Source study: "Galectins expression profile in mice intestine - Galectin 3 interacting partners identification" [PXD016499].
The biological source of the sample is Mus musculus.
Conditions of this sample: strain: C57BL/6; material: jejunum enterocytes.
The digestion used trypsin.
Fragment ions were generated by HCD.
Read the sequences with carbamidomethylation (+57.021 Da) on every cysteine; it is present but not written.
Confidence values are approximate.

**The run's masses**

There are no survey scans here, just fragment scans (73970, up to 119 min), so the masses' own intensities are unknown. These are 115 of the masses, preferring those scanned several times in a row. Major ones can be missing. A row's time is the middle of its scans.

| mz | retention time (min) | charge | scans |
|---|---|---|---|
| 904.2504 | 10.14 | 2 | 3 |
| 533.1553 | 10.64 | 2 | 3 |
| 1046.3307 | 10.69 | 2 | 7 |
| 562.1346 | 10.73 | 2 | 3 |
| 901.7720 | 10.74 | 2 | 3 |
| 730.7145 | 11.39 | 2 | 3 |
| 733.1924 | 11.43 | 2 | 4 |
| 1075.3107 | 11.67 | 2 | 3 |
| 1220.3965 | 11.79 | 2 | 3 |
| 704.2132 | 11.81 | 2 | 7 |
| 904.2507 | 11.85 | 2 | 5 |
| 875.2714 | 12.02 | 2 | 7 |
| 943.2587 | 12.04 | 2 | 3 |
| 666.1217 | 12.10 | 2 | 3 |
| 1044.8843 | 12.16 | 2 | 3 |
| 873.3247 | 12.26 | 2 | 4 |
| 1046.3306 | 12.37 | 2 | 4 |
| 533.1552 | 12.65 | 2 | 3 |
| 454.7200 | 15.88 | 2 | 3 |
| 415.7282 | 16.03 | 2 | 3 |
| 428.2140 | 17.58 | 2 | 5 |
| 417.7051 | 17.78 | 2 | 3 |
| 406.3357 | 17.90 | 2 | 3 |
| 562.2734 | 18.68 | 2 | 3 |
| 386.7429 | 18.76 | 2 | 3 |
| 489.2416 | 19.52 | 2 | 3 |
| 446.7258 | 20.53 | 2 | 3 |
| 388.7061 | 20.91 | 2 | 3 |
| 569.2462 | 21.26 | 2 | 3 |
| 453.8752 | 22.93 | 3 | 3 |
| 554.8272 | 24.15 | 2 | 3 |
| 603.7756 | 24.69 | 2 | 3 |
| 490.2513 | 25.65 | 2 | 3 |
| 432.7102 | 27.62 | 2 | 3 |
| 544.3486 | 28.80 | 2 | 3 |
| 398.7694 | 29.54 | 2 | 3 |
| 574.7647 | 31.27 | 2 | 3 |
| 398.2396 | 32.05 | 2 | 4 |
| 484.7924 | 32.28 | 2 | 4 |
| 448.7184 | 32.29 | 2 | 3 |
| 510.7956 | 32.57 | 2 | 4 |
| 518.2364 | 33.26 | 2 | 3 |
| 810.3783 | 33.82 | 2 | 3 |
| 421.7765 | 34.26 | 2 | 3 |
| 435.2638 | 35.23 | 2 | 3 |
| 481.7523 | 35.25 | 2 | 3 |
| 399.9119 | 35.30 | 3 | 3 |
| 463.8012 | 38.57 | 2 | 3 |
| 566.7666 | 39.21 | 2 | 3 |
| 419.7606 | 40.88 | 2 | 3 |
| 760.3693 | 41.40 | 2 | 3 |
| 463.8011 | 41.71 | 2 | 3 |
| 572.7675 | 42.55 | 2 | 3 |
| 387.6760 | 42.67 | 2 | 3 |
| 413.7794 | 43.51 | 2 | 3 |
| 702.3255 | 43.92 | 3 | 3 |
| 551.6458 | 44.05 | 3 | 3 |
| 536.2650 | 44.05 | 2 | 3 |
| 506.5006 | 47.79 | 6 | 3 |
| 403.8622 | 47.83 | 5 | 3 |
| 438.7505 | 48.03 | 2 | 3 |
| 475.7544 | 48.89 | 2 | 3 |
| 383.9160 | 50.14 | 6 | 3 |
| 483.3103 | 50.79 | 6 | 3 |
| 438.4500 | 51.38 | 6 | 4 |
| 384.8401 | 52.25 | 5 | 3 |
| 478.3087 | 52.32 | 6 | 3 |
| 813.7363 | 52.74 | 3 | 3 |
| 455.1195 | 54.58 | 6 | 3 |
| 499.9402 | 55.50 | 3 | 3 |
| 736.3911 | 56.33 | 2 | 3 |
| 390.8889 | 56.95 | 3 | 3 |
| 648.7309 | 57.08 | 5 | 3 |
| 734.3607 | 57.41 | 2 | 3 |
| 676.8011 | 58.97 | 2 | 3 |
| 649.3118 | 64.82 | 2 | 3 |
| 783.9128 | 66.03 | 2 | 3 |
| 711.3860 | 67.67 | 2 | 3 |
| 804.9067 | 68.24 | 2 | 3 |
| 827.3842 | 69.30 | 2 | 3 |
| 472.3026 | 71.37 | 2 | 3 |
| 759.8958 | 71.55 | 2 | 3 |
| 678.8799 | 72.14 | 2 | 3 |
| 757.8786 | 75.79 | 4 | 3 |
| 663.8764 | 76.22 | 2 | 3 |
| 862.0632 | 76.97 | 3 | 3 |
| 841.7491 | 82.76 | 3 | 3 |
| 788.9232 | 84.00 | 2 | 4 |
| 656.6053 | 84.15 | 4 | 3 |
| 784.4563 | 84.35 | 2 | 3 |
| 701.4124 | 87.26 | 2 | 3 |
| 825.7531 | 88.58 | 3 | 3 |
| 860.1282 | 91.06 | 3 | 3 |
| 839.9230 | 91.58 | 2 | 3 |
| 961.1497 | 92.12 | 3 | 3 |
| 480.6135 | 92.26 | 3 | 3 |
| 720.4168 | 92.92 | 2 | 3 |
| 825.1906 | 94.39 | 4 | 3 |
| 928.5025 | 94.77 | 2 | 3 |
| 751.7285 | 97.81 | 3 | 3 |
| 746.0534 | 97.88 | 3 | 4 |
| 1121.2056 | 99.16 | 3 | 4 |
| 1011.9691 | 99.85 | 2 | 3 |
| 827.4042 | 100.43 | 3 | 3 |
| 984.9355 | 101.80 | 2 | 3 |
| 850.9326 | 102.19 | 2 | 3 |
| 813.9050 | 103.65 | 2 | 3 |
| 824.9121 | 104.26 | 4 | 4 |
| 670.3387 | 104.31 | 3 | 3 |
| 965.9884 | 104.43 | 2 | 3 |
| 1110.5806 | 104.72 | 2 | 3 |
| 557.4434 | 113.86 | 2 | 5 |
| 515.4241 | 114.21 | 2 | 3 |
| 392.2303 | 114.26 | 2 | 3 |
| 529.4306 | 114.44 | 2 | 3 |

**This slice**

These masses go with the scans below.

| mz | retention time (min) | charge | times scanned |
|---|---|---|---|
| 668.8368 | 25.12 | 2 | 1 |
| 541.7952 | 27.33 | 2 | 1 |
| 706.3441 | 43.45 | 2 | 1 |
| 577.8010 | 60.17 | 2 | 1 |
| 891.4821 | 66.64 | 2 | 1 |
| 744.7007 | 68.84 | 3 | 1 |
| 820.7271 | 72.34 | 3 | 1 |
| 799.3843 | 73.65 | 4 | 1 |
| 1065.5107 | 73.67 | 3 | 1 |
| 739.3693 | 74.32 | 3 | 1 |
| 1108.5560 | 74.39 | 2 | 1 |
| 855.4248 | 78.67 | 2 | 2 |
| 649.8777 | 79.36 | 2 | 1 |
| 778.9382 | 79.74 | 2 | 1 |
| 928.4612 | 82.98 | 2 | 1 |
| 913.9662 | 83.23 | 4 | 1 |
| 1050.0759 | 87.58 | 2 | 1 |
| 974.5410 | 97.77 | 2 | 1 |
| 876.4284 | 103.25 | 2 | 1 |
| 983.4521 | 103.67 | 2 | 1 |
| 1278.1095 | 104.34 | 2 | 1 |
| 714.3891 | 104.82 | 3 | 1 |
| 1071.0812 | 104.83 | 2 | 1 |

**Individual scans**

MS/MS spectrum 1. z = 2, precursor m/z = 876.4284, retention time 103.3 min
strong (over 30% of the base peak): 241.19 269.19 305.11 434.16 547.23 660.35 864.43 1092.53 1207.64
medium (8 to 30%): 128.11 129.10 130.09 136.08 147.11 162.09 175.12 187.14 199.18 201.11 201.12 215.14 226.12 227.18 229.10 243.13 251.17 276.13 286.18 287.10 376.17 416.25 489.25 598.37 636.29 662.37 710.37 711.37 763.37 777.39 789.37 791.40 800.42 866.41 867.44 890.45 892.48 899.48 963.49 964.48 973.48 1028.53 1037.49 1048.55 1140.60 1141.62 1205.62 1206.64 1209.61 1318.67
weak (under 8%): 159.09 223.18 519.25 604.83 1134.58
Peak assignments:
  175.12 y(1)
  662.37 y(6)
  777.39 y(7)
  864.43 y(8)
  963.49 y(9)
  1092.53 y(10)
  1205.62 y(11)
  305.11 b(2)
  434.16 b(3)
  547.23 b(4)
  789.37 b(6)
  598.37 y(6)-CH4SO
  800.42 y(8)-CH4SO
  1028.53 y(10)-CH4SO
  1141.62 y(11)-CH4SO
  287.10 b(2)-H2O
  162.09 a(1)
  519.25 a(4)
  867.44 precursor-H2O 2+
Best hit: [Acetyl]-FDEILEVSDGIM[Oxidation]VAR
How sure: 0.85
Also possible: anything else, 0.15

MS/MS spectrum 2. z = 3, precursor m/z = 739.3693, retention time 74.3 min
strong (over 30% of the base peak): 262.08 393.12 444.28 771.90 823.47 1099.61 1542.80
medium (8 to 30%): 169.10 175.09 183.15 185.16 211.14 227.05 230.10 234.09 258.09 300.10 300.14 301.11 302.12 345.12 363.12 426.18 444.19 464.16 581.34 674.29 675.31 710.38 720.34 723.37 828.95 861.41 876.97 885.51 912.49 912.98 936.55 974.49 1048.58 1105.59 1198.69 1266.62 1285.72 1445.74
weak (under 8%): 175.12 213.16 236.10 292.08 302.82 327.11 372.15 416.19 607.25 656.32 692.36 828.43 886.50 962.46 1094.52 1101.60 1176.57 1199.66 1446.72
Peak assignments:
  444.28 y(4)
  581.34 y(5)
  710.38 y(6)
  823.47 y(7)
  936.55 y(8)
  1099.61 y(9)
  1198.69 y(10)
  1285.72 y(11)
  1445.74 y(12)
  723.37 y(12) 2+
  1542.80 y(13)
  771.90 y(13) 2+
  828.43 y(14) 2+
  876.97 y(15) 2+
  912.49 y(16) 2+
  262.08 b(2)
  393.12 b(3)
  464.16 b(4)
  674.29 b(6)
  234.09 a(2)
  169.10 AP internal
  183.15 PL-CO internal
  211.14 PL internal
  230.10 PC-CO internal
  258.09 PC internal
  292.08 CM internal
  300.14 MAP internal
  327.11 PCS-H2O internal
  345.12 PCS internal
  363.12 CMA internal
  607.25 PCSVY internal
  720.34 PCSVYL internal
Best hit: TCMAPLPCSVYLIEHPSLK
How sure: 0.99

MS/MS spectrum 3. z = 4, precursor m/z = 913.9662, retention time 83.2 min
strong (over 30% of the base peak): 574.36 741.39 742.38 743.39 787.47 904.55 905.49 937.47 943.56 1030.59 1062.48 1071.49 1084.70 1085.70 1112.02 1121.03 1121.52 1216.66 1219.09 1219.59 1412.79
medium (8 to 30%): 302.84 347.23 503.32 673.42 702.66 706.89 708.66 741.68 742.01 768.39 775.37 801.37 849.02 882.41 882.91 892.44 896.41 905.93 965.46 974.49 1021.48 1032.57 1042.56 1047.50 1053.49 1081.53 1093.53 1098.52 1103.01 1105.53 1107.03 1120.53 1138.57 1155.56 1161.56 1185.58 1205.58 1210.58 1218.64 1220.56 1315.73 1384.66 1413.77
Peak assignments: none made
Best hit: no peptide assigned

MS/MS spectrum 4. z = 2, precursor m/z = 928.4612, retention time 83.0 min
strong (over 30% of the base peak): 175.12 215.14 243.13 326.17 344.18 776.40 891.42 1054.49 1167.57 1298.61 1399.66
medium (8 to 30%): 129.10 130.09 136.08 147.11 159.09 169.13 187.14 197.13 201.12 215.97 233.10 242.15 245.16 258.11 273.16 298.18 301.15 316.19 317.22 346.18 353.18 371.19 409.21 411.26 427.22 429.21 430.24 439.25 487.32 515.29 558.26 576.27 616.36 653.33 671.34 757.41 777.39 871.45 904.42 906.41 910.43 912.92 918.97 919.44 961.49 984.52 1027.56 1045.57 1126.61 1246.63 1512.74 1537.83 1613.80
Peak assignments:
  147.11 y(1)
  317.22 y(3)
  487.32 y(5)
  616.36 y(6)
  776.40 y(7)
  891.42 y(8)
  1054.49 y(9)
  1167.57 y(10)
  1298.61 y(11)
  1399.66 y(12)
  1512.74 y(13)
  1613.80 y(14)
  243.13 b(2)
  344.18 b(3)
  129.10 y(1)-H2O
  130.09 y(1)-NH3
  326.17 b(3)-H2O
  439.25 b(4)-H2O
  671.34 b(6)-H2O
  215.14 a(2)
  316.19 a(3)
  919.44 precursor-H2O 2+
  233.10 TM internal
  346.18 ITM internal
  136.08 Y immonium
Best hit: IETITMIYDCEGLGLK
How sure: 0.99

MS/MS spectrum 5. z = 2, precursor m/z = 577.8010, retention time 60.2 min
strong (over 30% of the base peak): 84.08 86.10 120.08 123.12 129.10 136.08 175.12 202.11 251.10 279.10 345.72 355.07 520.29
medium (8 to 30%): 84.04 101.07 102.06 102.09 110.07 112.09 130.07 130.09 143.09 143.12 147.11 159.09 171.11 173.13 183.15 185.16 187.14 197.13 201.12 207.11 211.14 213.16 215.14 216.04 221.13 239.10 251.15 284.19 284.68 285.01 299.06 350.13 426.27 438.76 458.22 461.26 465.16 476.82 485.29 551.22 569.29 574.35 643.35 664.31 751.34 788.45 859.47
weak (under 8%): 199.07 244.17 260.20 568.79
Peak assignments:
  175.12 y(1)
  345.72 y(5) 2+
  438.76 y(7) 2+
  520.29 y(8) 2+
  279.10 b(2)
  350.13 b(3)
  465.16 b(4)
  461.26 y(3)-NH3
  574.35 y(4)-NH3
  788.45 y(6)-NH3
  859.47 y(7)-NH3
  251.10 a(2)
  569.29 precursor-NH3 2+
  185.16 VL-CO internal
  213.16 VL internal
  86.10 L/I immonium
  112.09 R-NH3 immonium
  120.08 F immonium
  136.08 Y immonium
Best hit: DYADVLFRR
How sure: 0.99

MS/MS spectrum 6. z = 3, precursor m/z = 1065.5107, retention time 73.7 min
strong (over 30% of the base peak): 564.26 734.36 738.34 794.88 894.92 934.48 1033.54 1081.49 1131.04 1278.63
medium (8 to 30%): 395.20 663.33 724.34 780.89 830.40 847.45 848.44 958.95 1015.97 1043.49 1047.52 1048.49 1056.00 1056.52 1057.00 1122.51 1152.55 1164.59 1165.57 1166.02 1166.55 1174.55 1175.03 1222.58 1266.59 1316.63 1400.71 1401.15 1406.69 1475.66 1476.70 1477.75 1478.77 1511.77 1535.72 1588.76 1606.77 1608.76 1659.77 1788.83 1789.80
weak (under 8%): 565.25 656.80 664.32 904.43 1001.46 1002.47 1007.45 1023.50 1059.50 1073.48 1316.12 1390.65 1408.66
Peak assignments:
  564.26 y(5)
  663.33 y(6)
  734.36 y(7)
  847.45 y(8)
  934.48 y(9)
  1033.54 y(10)
  1164.59 y(11)
  1278.63 y(12)
  1406.69 y(13)
  1535.72 y(14)
  1606.77 y(15)
  395.20 b(3)
  656.80 b(10) 2+
  1475.66 b(11)
  738.34 b(11) 2+
  1588.76 b(12)
  794.88 b(12) 2+
  1659.77 b(13)
  830.40 b(13) 2+
  1788.83 b(14)
  894.92 b(14) 2+
  958.95 b(15) 2+
  1015.97 b(16) 2+
  1081.49 b(17) 2+
  1131.04 b(18) 2+
  1174.55 b(19) 2+
  1266.59 b(21) 2+
  1316.12 b(22) 2+
  1007.45 b(16)-NH3 2+
  1122.51 b(18)-NH3 2+
  1166.02 b(19)-NH3 2+
  1222.58 b(20)-NH3 2+
  1059.50 precursor-H2O 3+
Best hit: KEHPDRFIECYIAEQNMVSIAVGCATR
How sure: 0.99

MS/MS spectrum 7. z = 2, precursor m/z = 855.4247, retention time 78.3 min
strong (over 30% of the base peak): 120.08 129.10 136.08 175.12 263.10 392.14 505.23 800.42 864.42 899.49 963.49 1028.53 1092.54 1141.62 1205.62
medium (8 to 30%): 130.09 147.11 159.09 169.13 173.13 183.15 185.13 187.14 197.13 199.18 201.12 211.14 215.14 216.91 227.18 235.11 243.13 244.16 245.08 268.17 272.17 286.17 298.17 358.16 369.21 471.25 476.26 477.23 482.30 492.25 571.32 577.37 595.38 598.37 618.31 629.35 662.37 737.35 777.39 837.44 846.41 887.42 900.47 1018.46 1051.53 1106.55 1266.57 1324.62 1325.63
Relative to scan 1, the neutral mass is about 42.01 Da lighter. Recurring here: scan 1's y(1), y(6), y(7), y(8), y(9), y(10) and y(11). Moved by the same mass: scan 1's b(2) to 263.10, b(3) to 392.14, b(4) to 505.23.
Peak assignments:
  175.12 y(1)
  492.25 y(4)
  662.37 y(6)
  777.39 y(7)
  864.42 y(8)
  963.49 y(9)
  1092.54 y(10)
  1205.62 y(11)
  263.10 b(2)
  392.14 b(3)
  505.23 b(4)
  618.31 b(5)
  800.42 y(8)-CH4SO
  899.49 y(9)-CH4SO
  1028.53 y(10)-CH4SO
  1141.62 y(11)-CH4SO
  235.11 a(2)
  477.23 a(4)
  199.18 IL-CO internal
  215.14 EI-CO internal
  227.18 IL internal
  243.13 EI internal
  245.08 DE internal
  358.16 DEI internal
  471.25 DEIL internal
  120.08 F immonium
Best hit: FDEILEVSDGIM[Oxidation]VAR
How sure: 0.99

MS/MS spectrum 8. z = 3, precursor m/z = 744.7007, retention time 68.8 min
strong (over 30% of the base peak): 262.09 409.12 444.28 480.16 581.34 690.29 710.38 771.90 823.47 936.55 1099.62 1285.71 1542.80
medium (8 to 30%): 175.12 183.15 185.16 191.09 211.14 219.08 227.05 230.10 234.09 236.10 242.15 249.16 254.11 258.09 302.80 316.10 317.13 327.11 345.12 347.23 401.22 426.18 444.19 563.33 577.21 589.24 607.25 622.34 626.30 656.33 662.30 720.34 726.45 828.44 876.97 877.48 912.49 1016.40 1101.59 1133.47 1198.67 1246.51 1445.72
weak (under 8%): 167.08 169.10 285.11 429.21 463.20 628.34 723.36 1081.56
Against scan 2, this peptide measures about 15.99 Da heavier. The peaks in common include scan 2's y(8), y(9), y(11), y(13), y(13) 2+, y(14) 2+, y(15) 2+ and y(16) 2+. Moved by the same mass: that scan's b(3) to 409.12, b(4) to 480.16, b(6) to 690.29.
Peak assignments:
  347.23 y(3)
  444.28 y(4)
  581.34 y(5)
  710.38 y(6)
  823.47 y(7)
  936.55 y(8)
  1099.62 y(9)
  1285.71 y(11)
  1542.80 y(13)
  771.90 y(13) 2+
  828.44 y(14) 2+
  876.97 y(15) 2+
  912.49 y(16) 2+
  262.09 b(2)
  409.12 b(3)
  480.16 b(4)
  577.21 b(5)
  690.29 b(6)
  1133.47 b(10)
  563.33 y(5)-H2O
  345.12 b(3)-CH4SO
  626.30 b(6)-CH4SO
  1016.40 b(9)-H2O
  234.09 a(2)
  662.30 a(6)
  169.10 AP internal
  183.15 PL-CO internal
  191.09 M[Oxidation]A-CO internal
  211.14 PL internal
  219.08 M[Oxidation]A internal
  230.10 PC-CO internal
  258.09 PC internal
  429.21 M[Oxidation]APL internal
  444.19 PCSV internal
  607.25 PCSVY internal
  720.34 PCSVYL internal
  877.48 y(15) 2+ isotope
Best hit: TCM[Oxidation]APLPCSVYLIEHPSLK
How sure: 0.99

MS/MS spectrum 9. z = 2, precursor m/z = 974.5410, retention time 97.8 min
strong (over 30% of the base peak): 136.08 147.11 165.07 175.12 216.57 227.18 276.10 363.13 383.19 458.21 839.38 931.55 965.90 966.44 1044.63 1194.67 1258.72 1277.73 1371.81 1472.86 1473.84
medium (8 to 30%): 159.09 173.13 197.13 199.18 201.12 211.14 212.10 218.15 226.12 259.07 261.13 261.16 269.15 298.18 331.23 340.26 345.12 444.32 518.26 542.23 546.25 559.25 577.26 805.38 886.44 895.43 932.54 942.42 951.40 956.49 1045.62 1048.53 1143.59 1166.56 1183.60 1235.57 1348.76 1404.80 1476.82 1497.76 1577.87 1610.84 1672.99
Peak assignments:
  147.11 y(1)
  218.15 y(2)
  331.23 y(3)
  444.32 y(4)
  931.55 y(9)
  1044.63 y(10)
  1258.72 y(12)
  1371.81 y(13)
  1472.86 y(14)
  1672.99 y(16)
  276.10 b(2)
  363.13 b(3)
  577.26 b(5)
  805.38 b(7)
  201.12 y(2)-NH3
  212.10 b(2)-CH4SO
  259.07 b(2)-NH3
  345.12 b(3)-H2O
  458.21 b(4)-H2O
  559.25 b(5)-H2O
  886.44 b(8)-H2O
  340.26 LLL internal
Best hit: M[Oxidation]QSLTLDVLGTSELLLAK
How sure: 0.99

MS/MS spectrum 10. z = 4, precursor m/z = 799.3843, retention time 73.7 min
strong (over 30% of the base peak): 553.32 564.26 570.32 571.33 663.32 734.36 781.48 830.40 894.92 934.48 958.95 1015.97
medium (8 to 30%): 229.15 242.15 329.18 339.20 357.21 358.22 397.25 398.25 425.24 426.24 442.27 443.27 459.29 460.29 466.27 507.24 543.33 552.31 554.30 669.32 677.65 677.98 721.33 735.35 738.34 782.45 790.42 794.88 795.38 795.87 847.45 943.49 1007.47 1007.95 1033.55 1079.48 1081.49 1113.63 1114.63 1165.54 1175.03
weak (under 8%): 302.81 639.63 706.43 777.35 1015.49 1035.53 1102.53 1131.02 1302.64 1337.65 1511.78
The same neutral mass as scan 6, in a different charge state and at about the same time. Recurring here: scan 6's b(17) 2+, b(18) 2+, y(5), y(6), y(7), y(8), y(9) and y(10).
Peak assignments:
  507.24 y(4)
  564.26 y(5)
  663.32 y(6)
  734.36 y(7)
  847.45 y(8)
  934.48 y(9)
  1033.55 y(10)
  738.34 b(11) 2+
  794.88 b(12) 2+
  830.40 b(13) 2+
  894.92 b(14) 2+
  958.95 b(15) 2+
  639.63 b(15) 3+
  1015.97 b(16) 2+
  677.65 b(16) 3+
  1081.49 b(17) 2+
  721.33 b(17) 3+
  1131.02 b(18) 2+
  1007.47 b(26) 3+
  1165.54 b(19)-H2O 2+
  677.98 b(16) 3+ isotope
  795.38 b(12) 2+ isotope
Best hit: KEHPDRFIECYIAEQNMVSIAVGCATR
How sure: 0.99

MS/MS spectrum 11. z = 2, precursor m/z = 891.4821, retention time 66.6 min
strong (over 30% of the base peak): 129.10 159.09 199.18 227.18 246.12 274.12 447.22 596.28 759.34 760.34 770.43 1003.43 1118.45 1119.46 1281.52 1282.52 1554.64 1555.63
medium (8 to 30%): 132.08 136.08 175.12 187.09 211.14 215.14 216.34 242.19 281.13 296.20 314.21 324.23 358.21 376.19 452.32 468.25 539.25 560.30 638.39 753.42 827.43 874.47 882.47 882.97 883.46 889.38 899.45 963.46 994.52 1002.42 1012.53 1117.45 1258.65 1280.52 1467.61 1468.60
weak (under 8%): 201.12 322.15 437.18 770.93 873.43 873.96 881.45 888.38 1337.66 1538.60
Peak assignments:
  447.22 y(4)
  560.30 y(5)
  770.43 y(7)
  899.45 b(8)
  1012.53 b(9)
  753.42 y(7)-NH3
  468.25 b(4)-H2O
  994.52 b(9)-H2O
  215.14 a(2)
  882.97 precursor-NH3 2+
Best hit: ELKDNGELLPILKGEN
How sure: 0.90
Probably co-isolated: LISWYDNEYGYSNR/2 at m/z 890.40, with y(1) 175.12, b(2) 227.18, b(3) 314.21, y(3) 376.19, y(4) 539.25, y(5) 596.28, y(6) 759.34, y(7) 888.38, y(8) 1002.42, y(10) 1280.52

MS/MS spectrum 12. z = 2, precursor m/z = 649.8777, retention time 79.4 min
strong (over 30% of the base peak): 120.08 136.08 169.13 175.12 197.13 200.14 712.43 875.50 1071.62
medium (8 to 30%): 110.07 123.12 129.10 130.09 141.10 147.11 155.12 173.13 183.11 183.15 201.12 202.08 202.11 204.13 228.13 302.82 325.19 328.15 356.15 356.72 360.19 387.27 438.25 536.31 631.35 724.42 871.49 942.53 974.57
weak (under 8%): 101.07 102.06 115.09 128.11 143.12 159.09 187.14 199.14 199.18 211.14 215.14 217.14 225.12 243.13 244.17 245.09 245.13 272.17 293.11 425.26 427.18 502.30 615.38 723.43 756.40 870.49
Peak assignments:
  175.12 y(1)
  387.27 y(3)
  502.30 y(4)
  615.38 y(5)
  712.43 y(6)
  356.72 y(6) 2+
  875.50 y(7)
  438.25 y(7) 2+
  974.57 y(8)
  1071.62 y(9)
  536.31 y(9) 2+
  228.13 b(2)
  325.19 b(3)
  200.14 a(2)
  169.13 PV-CO internal
  183.15 LP-CO internal
  197.13 PV internal
  211.14 LP internal
  360.19 PVY internal
  136.08 Y immonium
Best hit: NLPVYPLDIVR
How sure: 0.99

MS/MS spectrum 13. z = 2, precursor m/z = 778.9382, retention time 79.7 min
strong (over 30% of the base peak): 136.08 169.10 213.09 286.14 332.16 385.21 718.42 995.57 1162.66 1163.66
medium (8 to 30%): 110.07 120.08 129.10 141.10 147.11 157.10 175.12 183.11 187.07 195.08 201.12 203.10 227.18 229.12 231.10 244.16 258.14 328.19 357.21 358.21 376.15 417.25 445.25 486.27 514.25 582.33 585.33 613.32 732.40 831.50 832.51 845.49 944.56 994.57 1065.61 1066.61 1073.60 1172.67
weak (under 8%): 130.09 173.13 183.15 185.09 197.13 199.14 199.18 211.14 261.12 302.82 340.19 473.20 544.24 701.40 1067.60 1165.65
Peak assignments:
  147.11 y(1)
  244.16 y(2)
  358.21 y(3)
  486.27 y(5)
  585.33 y(6)
  732.40 y(7)
  845.49 y(8)
  944.56 y(9)
  1073.60 y(10)
  1172.67 y(11)
  157.10 b(2)
  286.14 b(3)
  385.21 b(4)
  613.32 b(6)
  130.09 y(1)-NH3
  129.10 a(2)
  258.14 a(3)
  357.21 a(4)
  328.19 EVV internal
  417.25 IFVG internal
  120.08 F immonium
Best hit: VGEVVEVIFVGANPK
How sure: 0.99
Probably co-isolated: ETYPAYLPLYVAR/2 at m/z 778.41, with y(1) 175.12, b(2) 231.10, y(6) 718.42, y(7) 831.50, y(8) 994.57, y(9) 1065.61, y(10) 1162.66

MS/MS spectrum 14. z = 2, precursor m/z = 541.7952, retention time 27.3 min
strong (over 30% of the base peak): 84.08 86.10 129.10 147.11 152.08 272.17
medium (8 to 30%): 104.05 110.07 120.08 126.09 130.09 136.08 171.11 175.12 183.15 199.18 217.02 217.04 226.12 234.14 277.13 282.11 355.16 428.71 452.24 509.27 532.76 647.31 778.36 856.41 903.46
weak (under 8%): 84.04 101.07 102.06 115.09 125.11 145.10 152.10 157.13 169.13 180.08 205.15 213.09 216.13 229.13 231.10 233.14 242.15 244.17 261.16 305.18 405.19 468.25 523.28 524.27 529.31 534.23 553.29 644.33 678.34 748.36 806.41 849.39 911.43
Peak assignments:
  175.12 y(1)
  272.17 y(2)
  529.31 y(4)
  644.33 y(5)
  856.41 y(7)
  428.71 y(7) 2+
  199.18 a(2)
  84.04 E-H2O immonium
  84.08 K-NH3 immonium
  86.10 L/I immonium
  102.06 E immonium
Best hit: LLPDDKEPR
How sure: 0.35
Also possible: ILPDDKEPR, 0.35; anything else, 0.30
I/L variants: identical fragment masses.

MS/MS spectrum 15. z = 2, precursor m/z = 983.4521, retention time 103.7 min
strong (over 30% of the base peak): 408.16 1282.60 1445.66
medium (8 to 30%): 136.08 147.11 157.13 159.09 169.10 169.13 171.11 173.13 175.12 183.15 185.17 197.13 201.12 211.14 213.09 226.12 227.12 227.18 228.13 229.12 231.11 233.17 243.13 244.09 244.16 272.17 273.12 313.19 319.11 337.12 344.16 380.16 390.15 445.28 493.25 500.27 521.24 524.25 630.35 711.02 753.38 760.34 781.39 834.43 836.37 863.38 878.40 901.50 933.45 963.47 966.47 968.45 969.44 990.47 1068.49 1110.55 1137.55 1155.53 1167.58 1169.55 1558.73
Peak assignments:
  147.11 y(1)
  445.28 y(4)
  630.35 y(6)
  963.47 y(9)
  1110.55 y(10)
  1167.58 y(11)
  1282.60 y(12)
  1445.66 y(13)
  1558.73 y(14)
  337.12 b(2)
  408.16 b(3)
  521.24 b(4)
  273.12 b(2)-CH4SO
  319.11 b(2)-H2O
  344.16 b(3)-CH4SO
  390.15 b(3)-H2O
  380.16 a(3)
  493.25 a(4)
  136.08 Y immonium
Best hit: [Acetyl]-M[Oxidation]FAIYDGFEGFANGQIK
How sure: 0.85
Also possible: anything else, 0.15

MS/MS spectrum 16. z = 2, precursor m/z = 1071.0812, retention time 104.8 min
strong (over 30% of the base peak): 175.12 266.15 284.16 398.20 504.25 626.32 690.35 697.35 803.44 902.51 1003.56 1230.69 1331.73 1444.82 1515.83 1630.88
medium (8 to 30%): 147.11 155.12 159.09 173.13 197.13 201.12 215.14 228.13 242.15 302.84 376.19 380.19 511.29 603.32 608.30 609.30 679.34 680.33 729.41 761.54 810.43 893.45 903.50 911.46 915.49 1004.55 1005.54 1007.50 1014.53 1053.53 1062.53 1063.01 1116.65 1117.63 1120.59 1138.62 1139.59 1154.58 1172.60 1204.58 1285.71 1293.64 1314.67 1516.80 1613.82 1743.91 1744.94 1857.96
Peak assignments:
  175.12 y(1)
  376.19 y(3)
  504.25 y(4)
  603.32 y(5)
  690.35 y(6)
  803.44 y(7)
  902.51 y(8)
  1003.56 y(9)
  1116.65 y(10)
  1230.69 y(11)
  1331.73 y(12)
  1444.82 y(13)
  1515.83 y(14)
  1630.88 y(15)
  284.16 b(2)
  398.20 b(3)
  511.29 b(4)
  626.32 b(5)
  697.35 b(6)
  810.43 b(7)
  1138.62 b(10)
  1613.82 y(15)-NH3
  266.15 b(2)-H2O
  380.19 b(3)-H2O
  608.30 b(5)-H2O
  609.30 b(5)-NH3
  679.34 b(6)-H2O
  680.33 b(6)-NH3
  1120.59 b(10)-H2O
  173.13 TV-CO internal
  197.13 LT-H2O internal
  201.12 TV internal
  215.14 LT internal
  228.13 NL internal
Best hit: [Acetyl]-LQNLDALTNLTVLSVQSNR
How sure: 0.50
Also possible: anything else, 0.50

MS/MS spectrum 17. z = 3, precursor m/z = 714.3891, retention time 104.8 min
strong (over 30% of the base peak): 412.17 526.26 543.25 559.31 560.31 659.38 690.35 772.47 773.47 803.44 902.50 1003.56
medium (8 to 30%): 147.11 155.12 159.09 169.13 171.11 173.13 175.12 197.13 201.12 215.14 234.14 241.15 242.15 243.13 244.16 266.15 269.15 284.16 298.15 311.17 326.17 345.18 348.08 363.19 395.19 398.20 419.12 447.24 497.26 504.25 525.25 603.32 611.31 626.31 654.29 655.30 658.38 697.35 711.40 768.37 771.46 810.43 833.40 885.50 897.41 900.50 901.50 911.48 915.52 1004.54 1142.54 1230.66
Peak assignments:
  175.12 y(1)
  504.25 y(4)
  603.32 y(5)
  690.35 y(6)
  803.44 y(7)
  902.50 y(8)
  1003.56 y(9)
  1230.66 y(11)
  284.16 b(2)
  398.20 b(3)
  626.31 b(5)
  697.35 b(6)
  810.43 b(7)
  911.48 b(8)
  266.15 b(2)-H2O
Best hit: [Acetyl]-LQNLDALTNLTVLSVQSNR
How sure: 0.80
Also possible: anything else, 0.20

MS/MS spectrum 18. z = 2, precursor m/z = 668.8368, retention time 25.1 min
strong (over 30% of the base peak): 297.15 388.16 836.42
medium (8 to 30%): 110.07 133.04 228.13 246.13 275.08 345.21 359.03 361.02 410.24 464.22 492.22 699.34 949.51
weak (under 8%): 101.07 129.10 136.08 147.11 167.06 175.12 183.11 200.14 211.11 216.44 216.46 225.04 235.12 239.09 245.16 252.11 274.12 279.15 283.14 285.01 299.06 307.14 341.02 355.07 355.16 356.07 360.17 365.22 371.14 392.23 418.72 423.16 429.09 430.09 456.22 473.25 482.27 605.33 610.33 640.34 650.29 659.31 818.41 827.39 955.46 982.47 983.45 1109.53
Peak assignments:
  147.11 y(1)
  345.21 y(3)
  482.27 y(4)
  610.33 y(5)
  836.42 y(7)
  418.72 y(7) 2+
  949.51 y(8)
  1109.53 y(9)
  228.13 b(2)
  388.16 b(3)
  129.10 y(1)-H2O
  297.15 y(5)-NH3 2+
  818.41 y(7)-H2O
  211.11 b(2)-NH3
  371.14 b(3)-NH3
  200.14 a(2)
  360.17 a(3)
  235.12 HP internal
  246.13 CI-CO internal
  274.12 CI internal
  275.08 NC internal
  355.16 PEQ internal
  492.22 PEQH internal
  101.07 Q immonium
  110.07 H immonium
  133.04 C(cam) immonium
Best hit: INCIPEQHPTK
How sure: 0.99

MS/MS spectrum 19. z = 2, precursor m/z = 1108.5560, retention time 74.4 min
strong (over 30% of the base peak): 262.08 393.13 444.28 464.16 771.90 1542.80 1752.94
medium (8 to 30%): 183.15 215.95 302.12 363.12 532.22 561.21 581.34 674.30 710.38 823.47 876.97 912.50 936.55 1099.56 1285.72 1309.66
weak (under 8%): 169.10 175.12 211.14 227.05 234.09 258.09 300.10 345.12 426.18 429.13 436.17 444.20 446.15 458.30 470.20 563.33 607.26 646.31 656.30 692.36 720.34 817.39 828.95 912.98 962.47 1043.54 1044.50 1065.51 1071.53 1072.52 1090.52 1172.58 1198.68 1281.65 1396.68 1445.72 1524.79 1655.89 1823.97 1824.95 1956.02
Same neutral mass as scan 2, in a different charge state and at about the same time. Shared peaks include scan 2's y(8), y(10), y(11), y(12), y(13), y(13) 2+, y(15) 2+ and y(16) 2+.
Peak assignments:
  444.28 y(4)
  581.34 y(5)
  710.38 y(6)
  823.47 y(7)
  936.55 y(8)
  1198.68 y(10)
  1285.72 y(11)
  1445.72 y(12)
  1542.80 y(13)
  771.90 y(13) 2+
  1655.89 y(14)
  1752.94 y(15)
  876.97 y(15) 2+
  1823.97 y(16)
  912.50 y(16) 2+
  262.08 b(2)
  393.13 b(3)
  464.16 b(4)
  561.21 b(5)
  674.30 b(6)
  563.33 y(5)-H2O
  1524.79 y(13)-H2O
  446.15 b(4)-H2O
  656.30 b(6)-H2O
  234.09 a(2)
  436.17 a(4)
  646.31 a(6)
  169.10 AP internal
  183.15 PL-CO internal
  211.14 PL internal
  258.09 PC internal
  345.12 PCS internal
  363.12 CMA internal
  607.26 PCSVY internal
  720.34 PCSVYL internal
Best hit: TCMAPLPCSVYLIEHPSLK
How sure: 0.90

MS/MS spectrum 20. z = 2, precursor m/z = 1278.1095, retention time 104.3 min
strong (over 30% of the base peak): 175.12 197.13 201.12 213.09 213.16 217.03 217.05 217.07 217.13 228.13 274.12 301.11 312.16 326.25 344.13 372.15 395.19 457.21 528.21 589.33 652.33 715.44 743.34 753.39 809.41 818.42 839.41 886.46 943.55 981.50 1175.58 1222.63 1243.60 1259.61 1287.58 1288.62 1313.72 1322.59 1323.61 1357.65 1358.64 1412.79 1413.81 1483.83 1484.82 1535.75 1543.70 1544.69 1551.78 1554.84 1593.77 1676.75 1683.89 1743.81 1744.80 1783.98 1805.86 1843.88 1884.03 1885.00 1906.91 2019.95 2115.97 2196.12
Peak assignments:
  175.12 y(1)
  818.42 y(6)
  1175.58 y(9)
  1805.86 y(15)
  1906.91 y(16)
  301.11 b(3)
  372.15 b(4)
Best hit: GDQAYLTGDVLVM[Oxidation]DELGYLYFR selected as M+1
How sure: 0.80
Also possible: anything else, 0.20

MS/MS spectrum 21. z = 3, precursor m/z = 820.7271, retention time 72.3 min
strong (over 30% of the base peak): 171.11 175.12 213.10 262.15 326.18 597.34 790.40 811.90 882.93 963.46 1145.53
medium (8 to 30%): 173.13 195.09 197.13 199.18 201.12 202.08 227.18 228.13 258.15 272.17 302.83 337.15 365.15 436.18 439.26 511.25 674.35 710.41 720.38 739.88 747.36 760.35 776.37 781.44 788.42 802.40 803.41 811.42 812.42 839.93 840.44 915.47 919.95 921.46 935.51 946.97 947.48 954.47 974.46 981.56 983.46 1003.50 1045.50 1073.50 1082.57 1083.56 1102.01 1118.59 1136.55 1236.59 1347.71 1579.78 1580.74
Peak assignments:
  213.10 y(2)
  326.18 y(3)
  439.26 y(4)
  597.34 y(6)
  710.41 y(7)
  781.44 y(8)
  981.56 y(10)
  1347.71 y(14)
  674.35 y(14) 2+
  739.88 y(15) 2+
  1579.78 y(16)
  790.40 y(16) 2+
  839.93 y(17) 2+
  919.95 y(18) 2+
  963.46 y(19) 2+
  1073.50 y(21) 2+
  1102.01 y(22) 2+
  1145.53 y(23) 2+
  171.11 b(2)
  258.15 b(3)
  195.09 y(2)-H2O
  954.47 y(19)-H2O 2+
  1136.55 y(23)-H2O 2+
  173.13 VT-CO internal
  199.18 II-CO internal
  201.12 VT internal
  202.08 SGG internal
  227.18 II internal
  365.15 SGGY internal
Best hit: AVSGGYSCVTMGGDHSLAIGTIIGH
How sure: 0.99

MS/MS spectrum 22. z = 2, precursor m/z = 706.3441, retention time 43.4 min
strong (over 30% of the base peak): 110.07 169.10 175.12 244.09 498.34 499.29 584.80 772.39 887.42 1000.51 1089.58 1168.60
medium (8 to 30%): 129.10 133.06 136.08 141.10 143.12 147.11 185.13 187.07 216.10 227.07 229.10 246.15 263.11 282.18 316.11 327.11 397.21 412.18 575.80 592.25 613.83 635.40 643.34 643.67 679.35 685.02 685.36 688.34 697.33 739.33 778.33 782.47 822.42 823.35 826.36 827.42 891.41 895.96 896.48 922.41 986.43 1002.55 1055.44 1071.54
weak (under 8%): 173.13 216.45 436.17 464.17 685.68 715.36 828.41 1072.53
Peak assignments:
  175.12 y(1)
  772.39 y(7)
  887.42 y(8)
  1000.51 y(9)
  1071.54 y(10)
  1168.60 y(11)
  584.80 y(11) 2+
  244.09 b(2)
  412.18 b(4)
  575.80 y(11)-H2O 2+
  227.07 b(2)-NH3
  216.10 a(2)
  282.18 PAL internal
  397.21 PALD internal
Best hit: DQPALDGSEPQVR
How sure: 0.99

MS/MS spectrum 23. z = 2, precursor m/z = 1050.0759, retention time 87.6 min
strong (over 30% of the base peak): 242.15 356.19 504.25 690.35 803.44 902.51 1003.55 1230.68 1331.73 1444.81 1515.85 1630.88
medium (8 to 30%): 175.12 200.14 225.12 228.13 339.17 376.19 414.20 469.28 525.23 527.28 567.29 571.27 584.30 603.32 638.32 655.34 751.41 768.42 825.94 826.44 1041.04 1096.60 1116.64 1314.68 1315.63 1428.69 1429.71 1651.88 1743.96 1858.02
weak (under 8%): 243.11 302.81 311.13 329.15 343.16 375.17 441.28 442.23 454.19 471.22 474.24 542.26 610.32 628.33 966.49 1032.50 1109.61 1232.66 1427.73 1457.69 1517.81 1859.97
Peak assignments:
  175.12 y(1)
  376.19 y(3)
  504.25 y(4)
  603.32 y(5)
  690.35 y(6)
  803.44 y(7)
  902.51 y(8)
  1003.55 y(9)
  1116.64 y(10)
  1230.68 y(11)
  1331.73 y(12)
  1444.81 y(13)
  1515.85 y(14)
  1630.88 y(15)
  1743.96 y(16)
  1858.02 y(17)
  242.15 b(2)
  356.19 b(3)
  469.28 b(4)
  584.30 b(5)
  655.34 b(6)
  768.42 b(7)
  1096.60 b(10)
  225.12 b(2)-NH3
  339.17 b(3)-NH3
  638.32 b(6)-NH3
  966.49 b(9)-NH3
  441.28 a(4)
  200.14 NL-CO internal
  228.13 NL internal
  243.11 QN internal
  343.16 NLD internal
  414.20 NLDA internal
  471.22 QNLD internal
Best hit: LQNLDALTNLTVLSVQSNR
How sure: 0.99

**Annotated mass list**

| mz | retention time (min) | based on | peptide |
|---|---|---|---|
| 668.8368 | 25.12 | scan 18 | INCIPEQHPTK |
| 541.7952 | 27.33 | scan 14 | LLPDDKEPR (only a guess) |
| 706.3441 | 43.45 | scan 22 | DQPALDGSEPQVR |
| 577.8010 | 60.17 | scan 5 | DYADVLFRR |
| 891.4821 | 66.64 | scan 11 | ELKDNGELLPILKGEN |
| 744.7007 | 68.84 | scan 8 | TCM[Oxidation]APLPCSVYLIEHPSLK |
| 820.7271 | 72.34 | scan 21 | AVSGGYSCVTMGGDHSLAIGTIIGH |
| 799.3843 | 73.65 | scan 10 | KEHPDRFIECYIAEQNMVSIAVGCATR |
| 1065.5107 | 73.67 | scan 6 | KEHPDRFIECYIAEQNMVSIAVGCATR |
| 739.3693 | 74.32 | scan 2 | TCMAPLPCSVYLIEHPSLK |
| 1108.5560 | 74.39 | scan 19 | TCMAPLPCSVYLIEHPSLK |
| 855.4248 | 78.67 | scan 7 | FDEILEVSDGIM[Oxidation]VAR |
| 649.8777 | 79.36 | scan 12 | NLPVYPLDIVR |
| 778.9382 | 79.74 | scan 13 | VGEVVEVIFVGANPK |
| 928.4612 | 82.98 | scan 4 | IETITMIYDCEGLGLK |
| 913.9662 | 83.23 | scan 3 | unlabelled |
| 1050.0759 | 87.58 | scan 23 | LQNLDALTNLTVLSVQSNR |
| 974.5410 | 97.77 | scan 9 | M[Oxidation]QSLTLDVLGTSELLLAK |
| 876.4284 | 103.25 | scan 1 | [Acetyl]-FDEILEVSDGIM[Oxidation]VAR |
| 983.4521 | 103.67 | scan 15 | [Acetyl]-M[Oxidation]FAIYDGFEGFANGQIK |
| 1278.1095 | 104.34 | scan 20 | GDQAYLTGDVLVM[Oxidation]DELGYLYFR selected as M+1 (uncertain) |
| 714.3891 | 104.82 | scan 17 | [Acetyl]-LQNLDALTNLTVLSVQSNR (uncertain) |
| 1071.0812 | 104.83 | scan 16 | [Acetyl]-LQNLDALTNLTVLSVQSNR (uncertain) |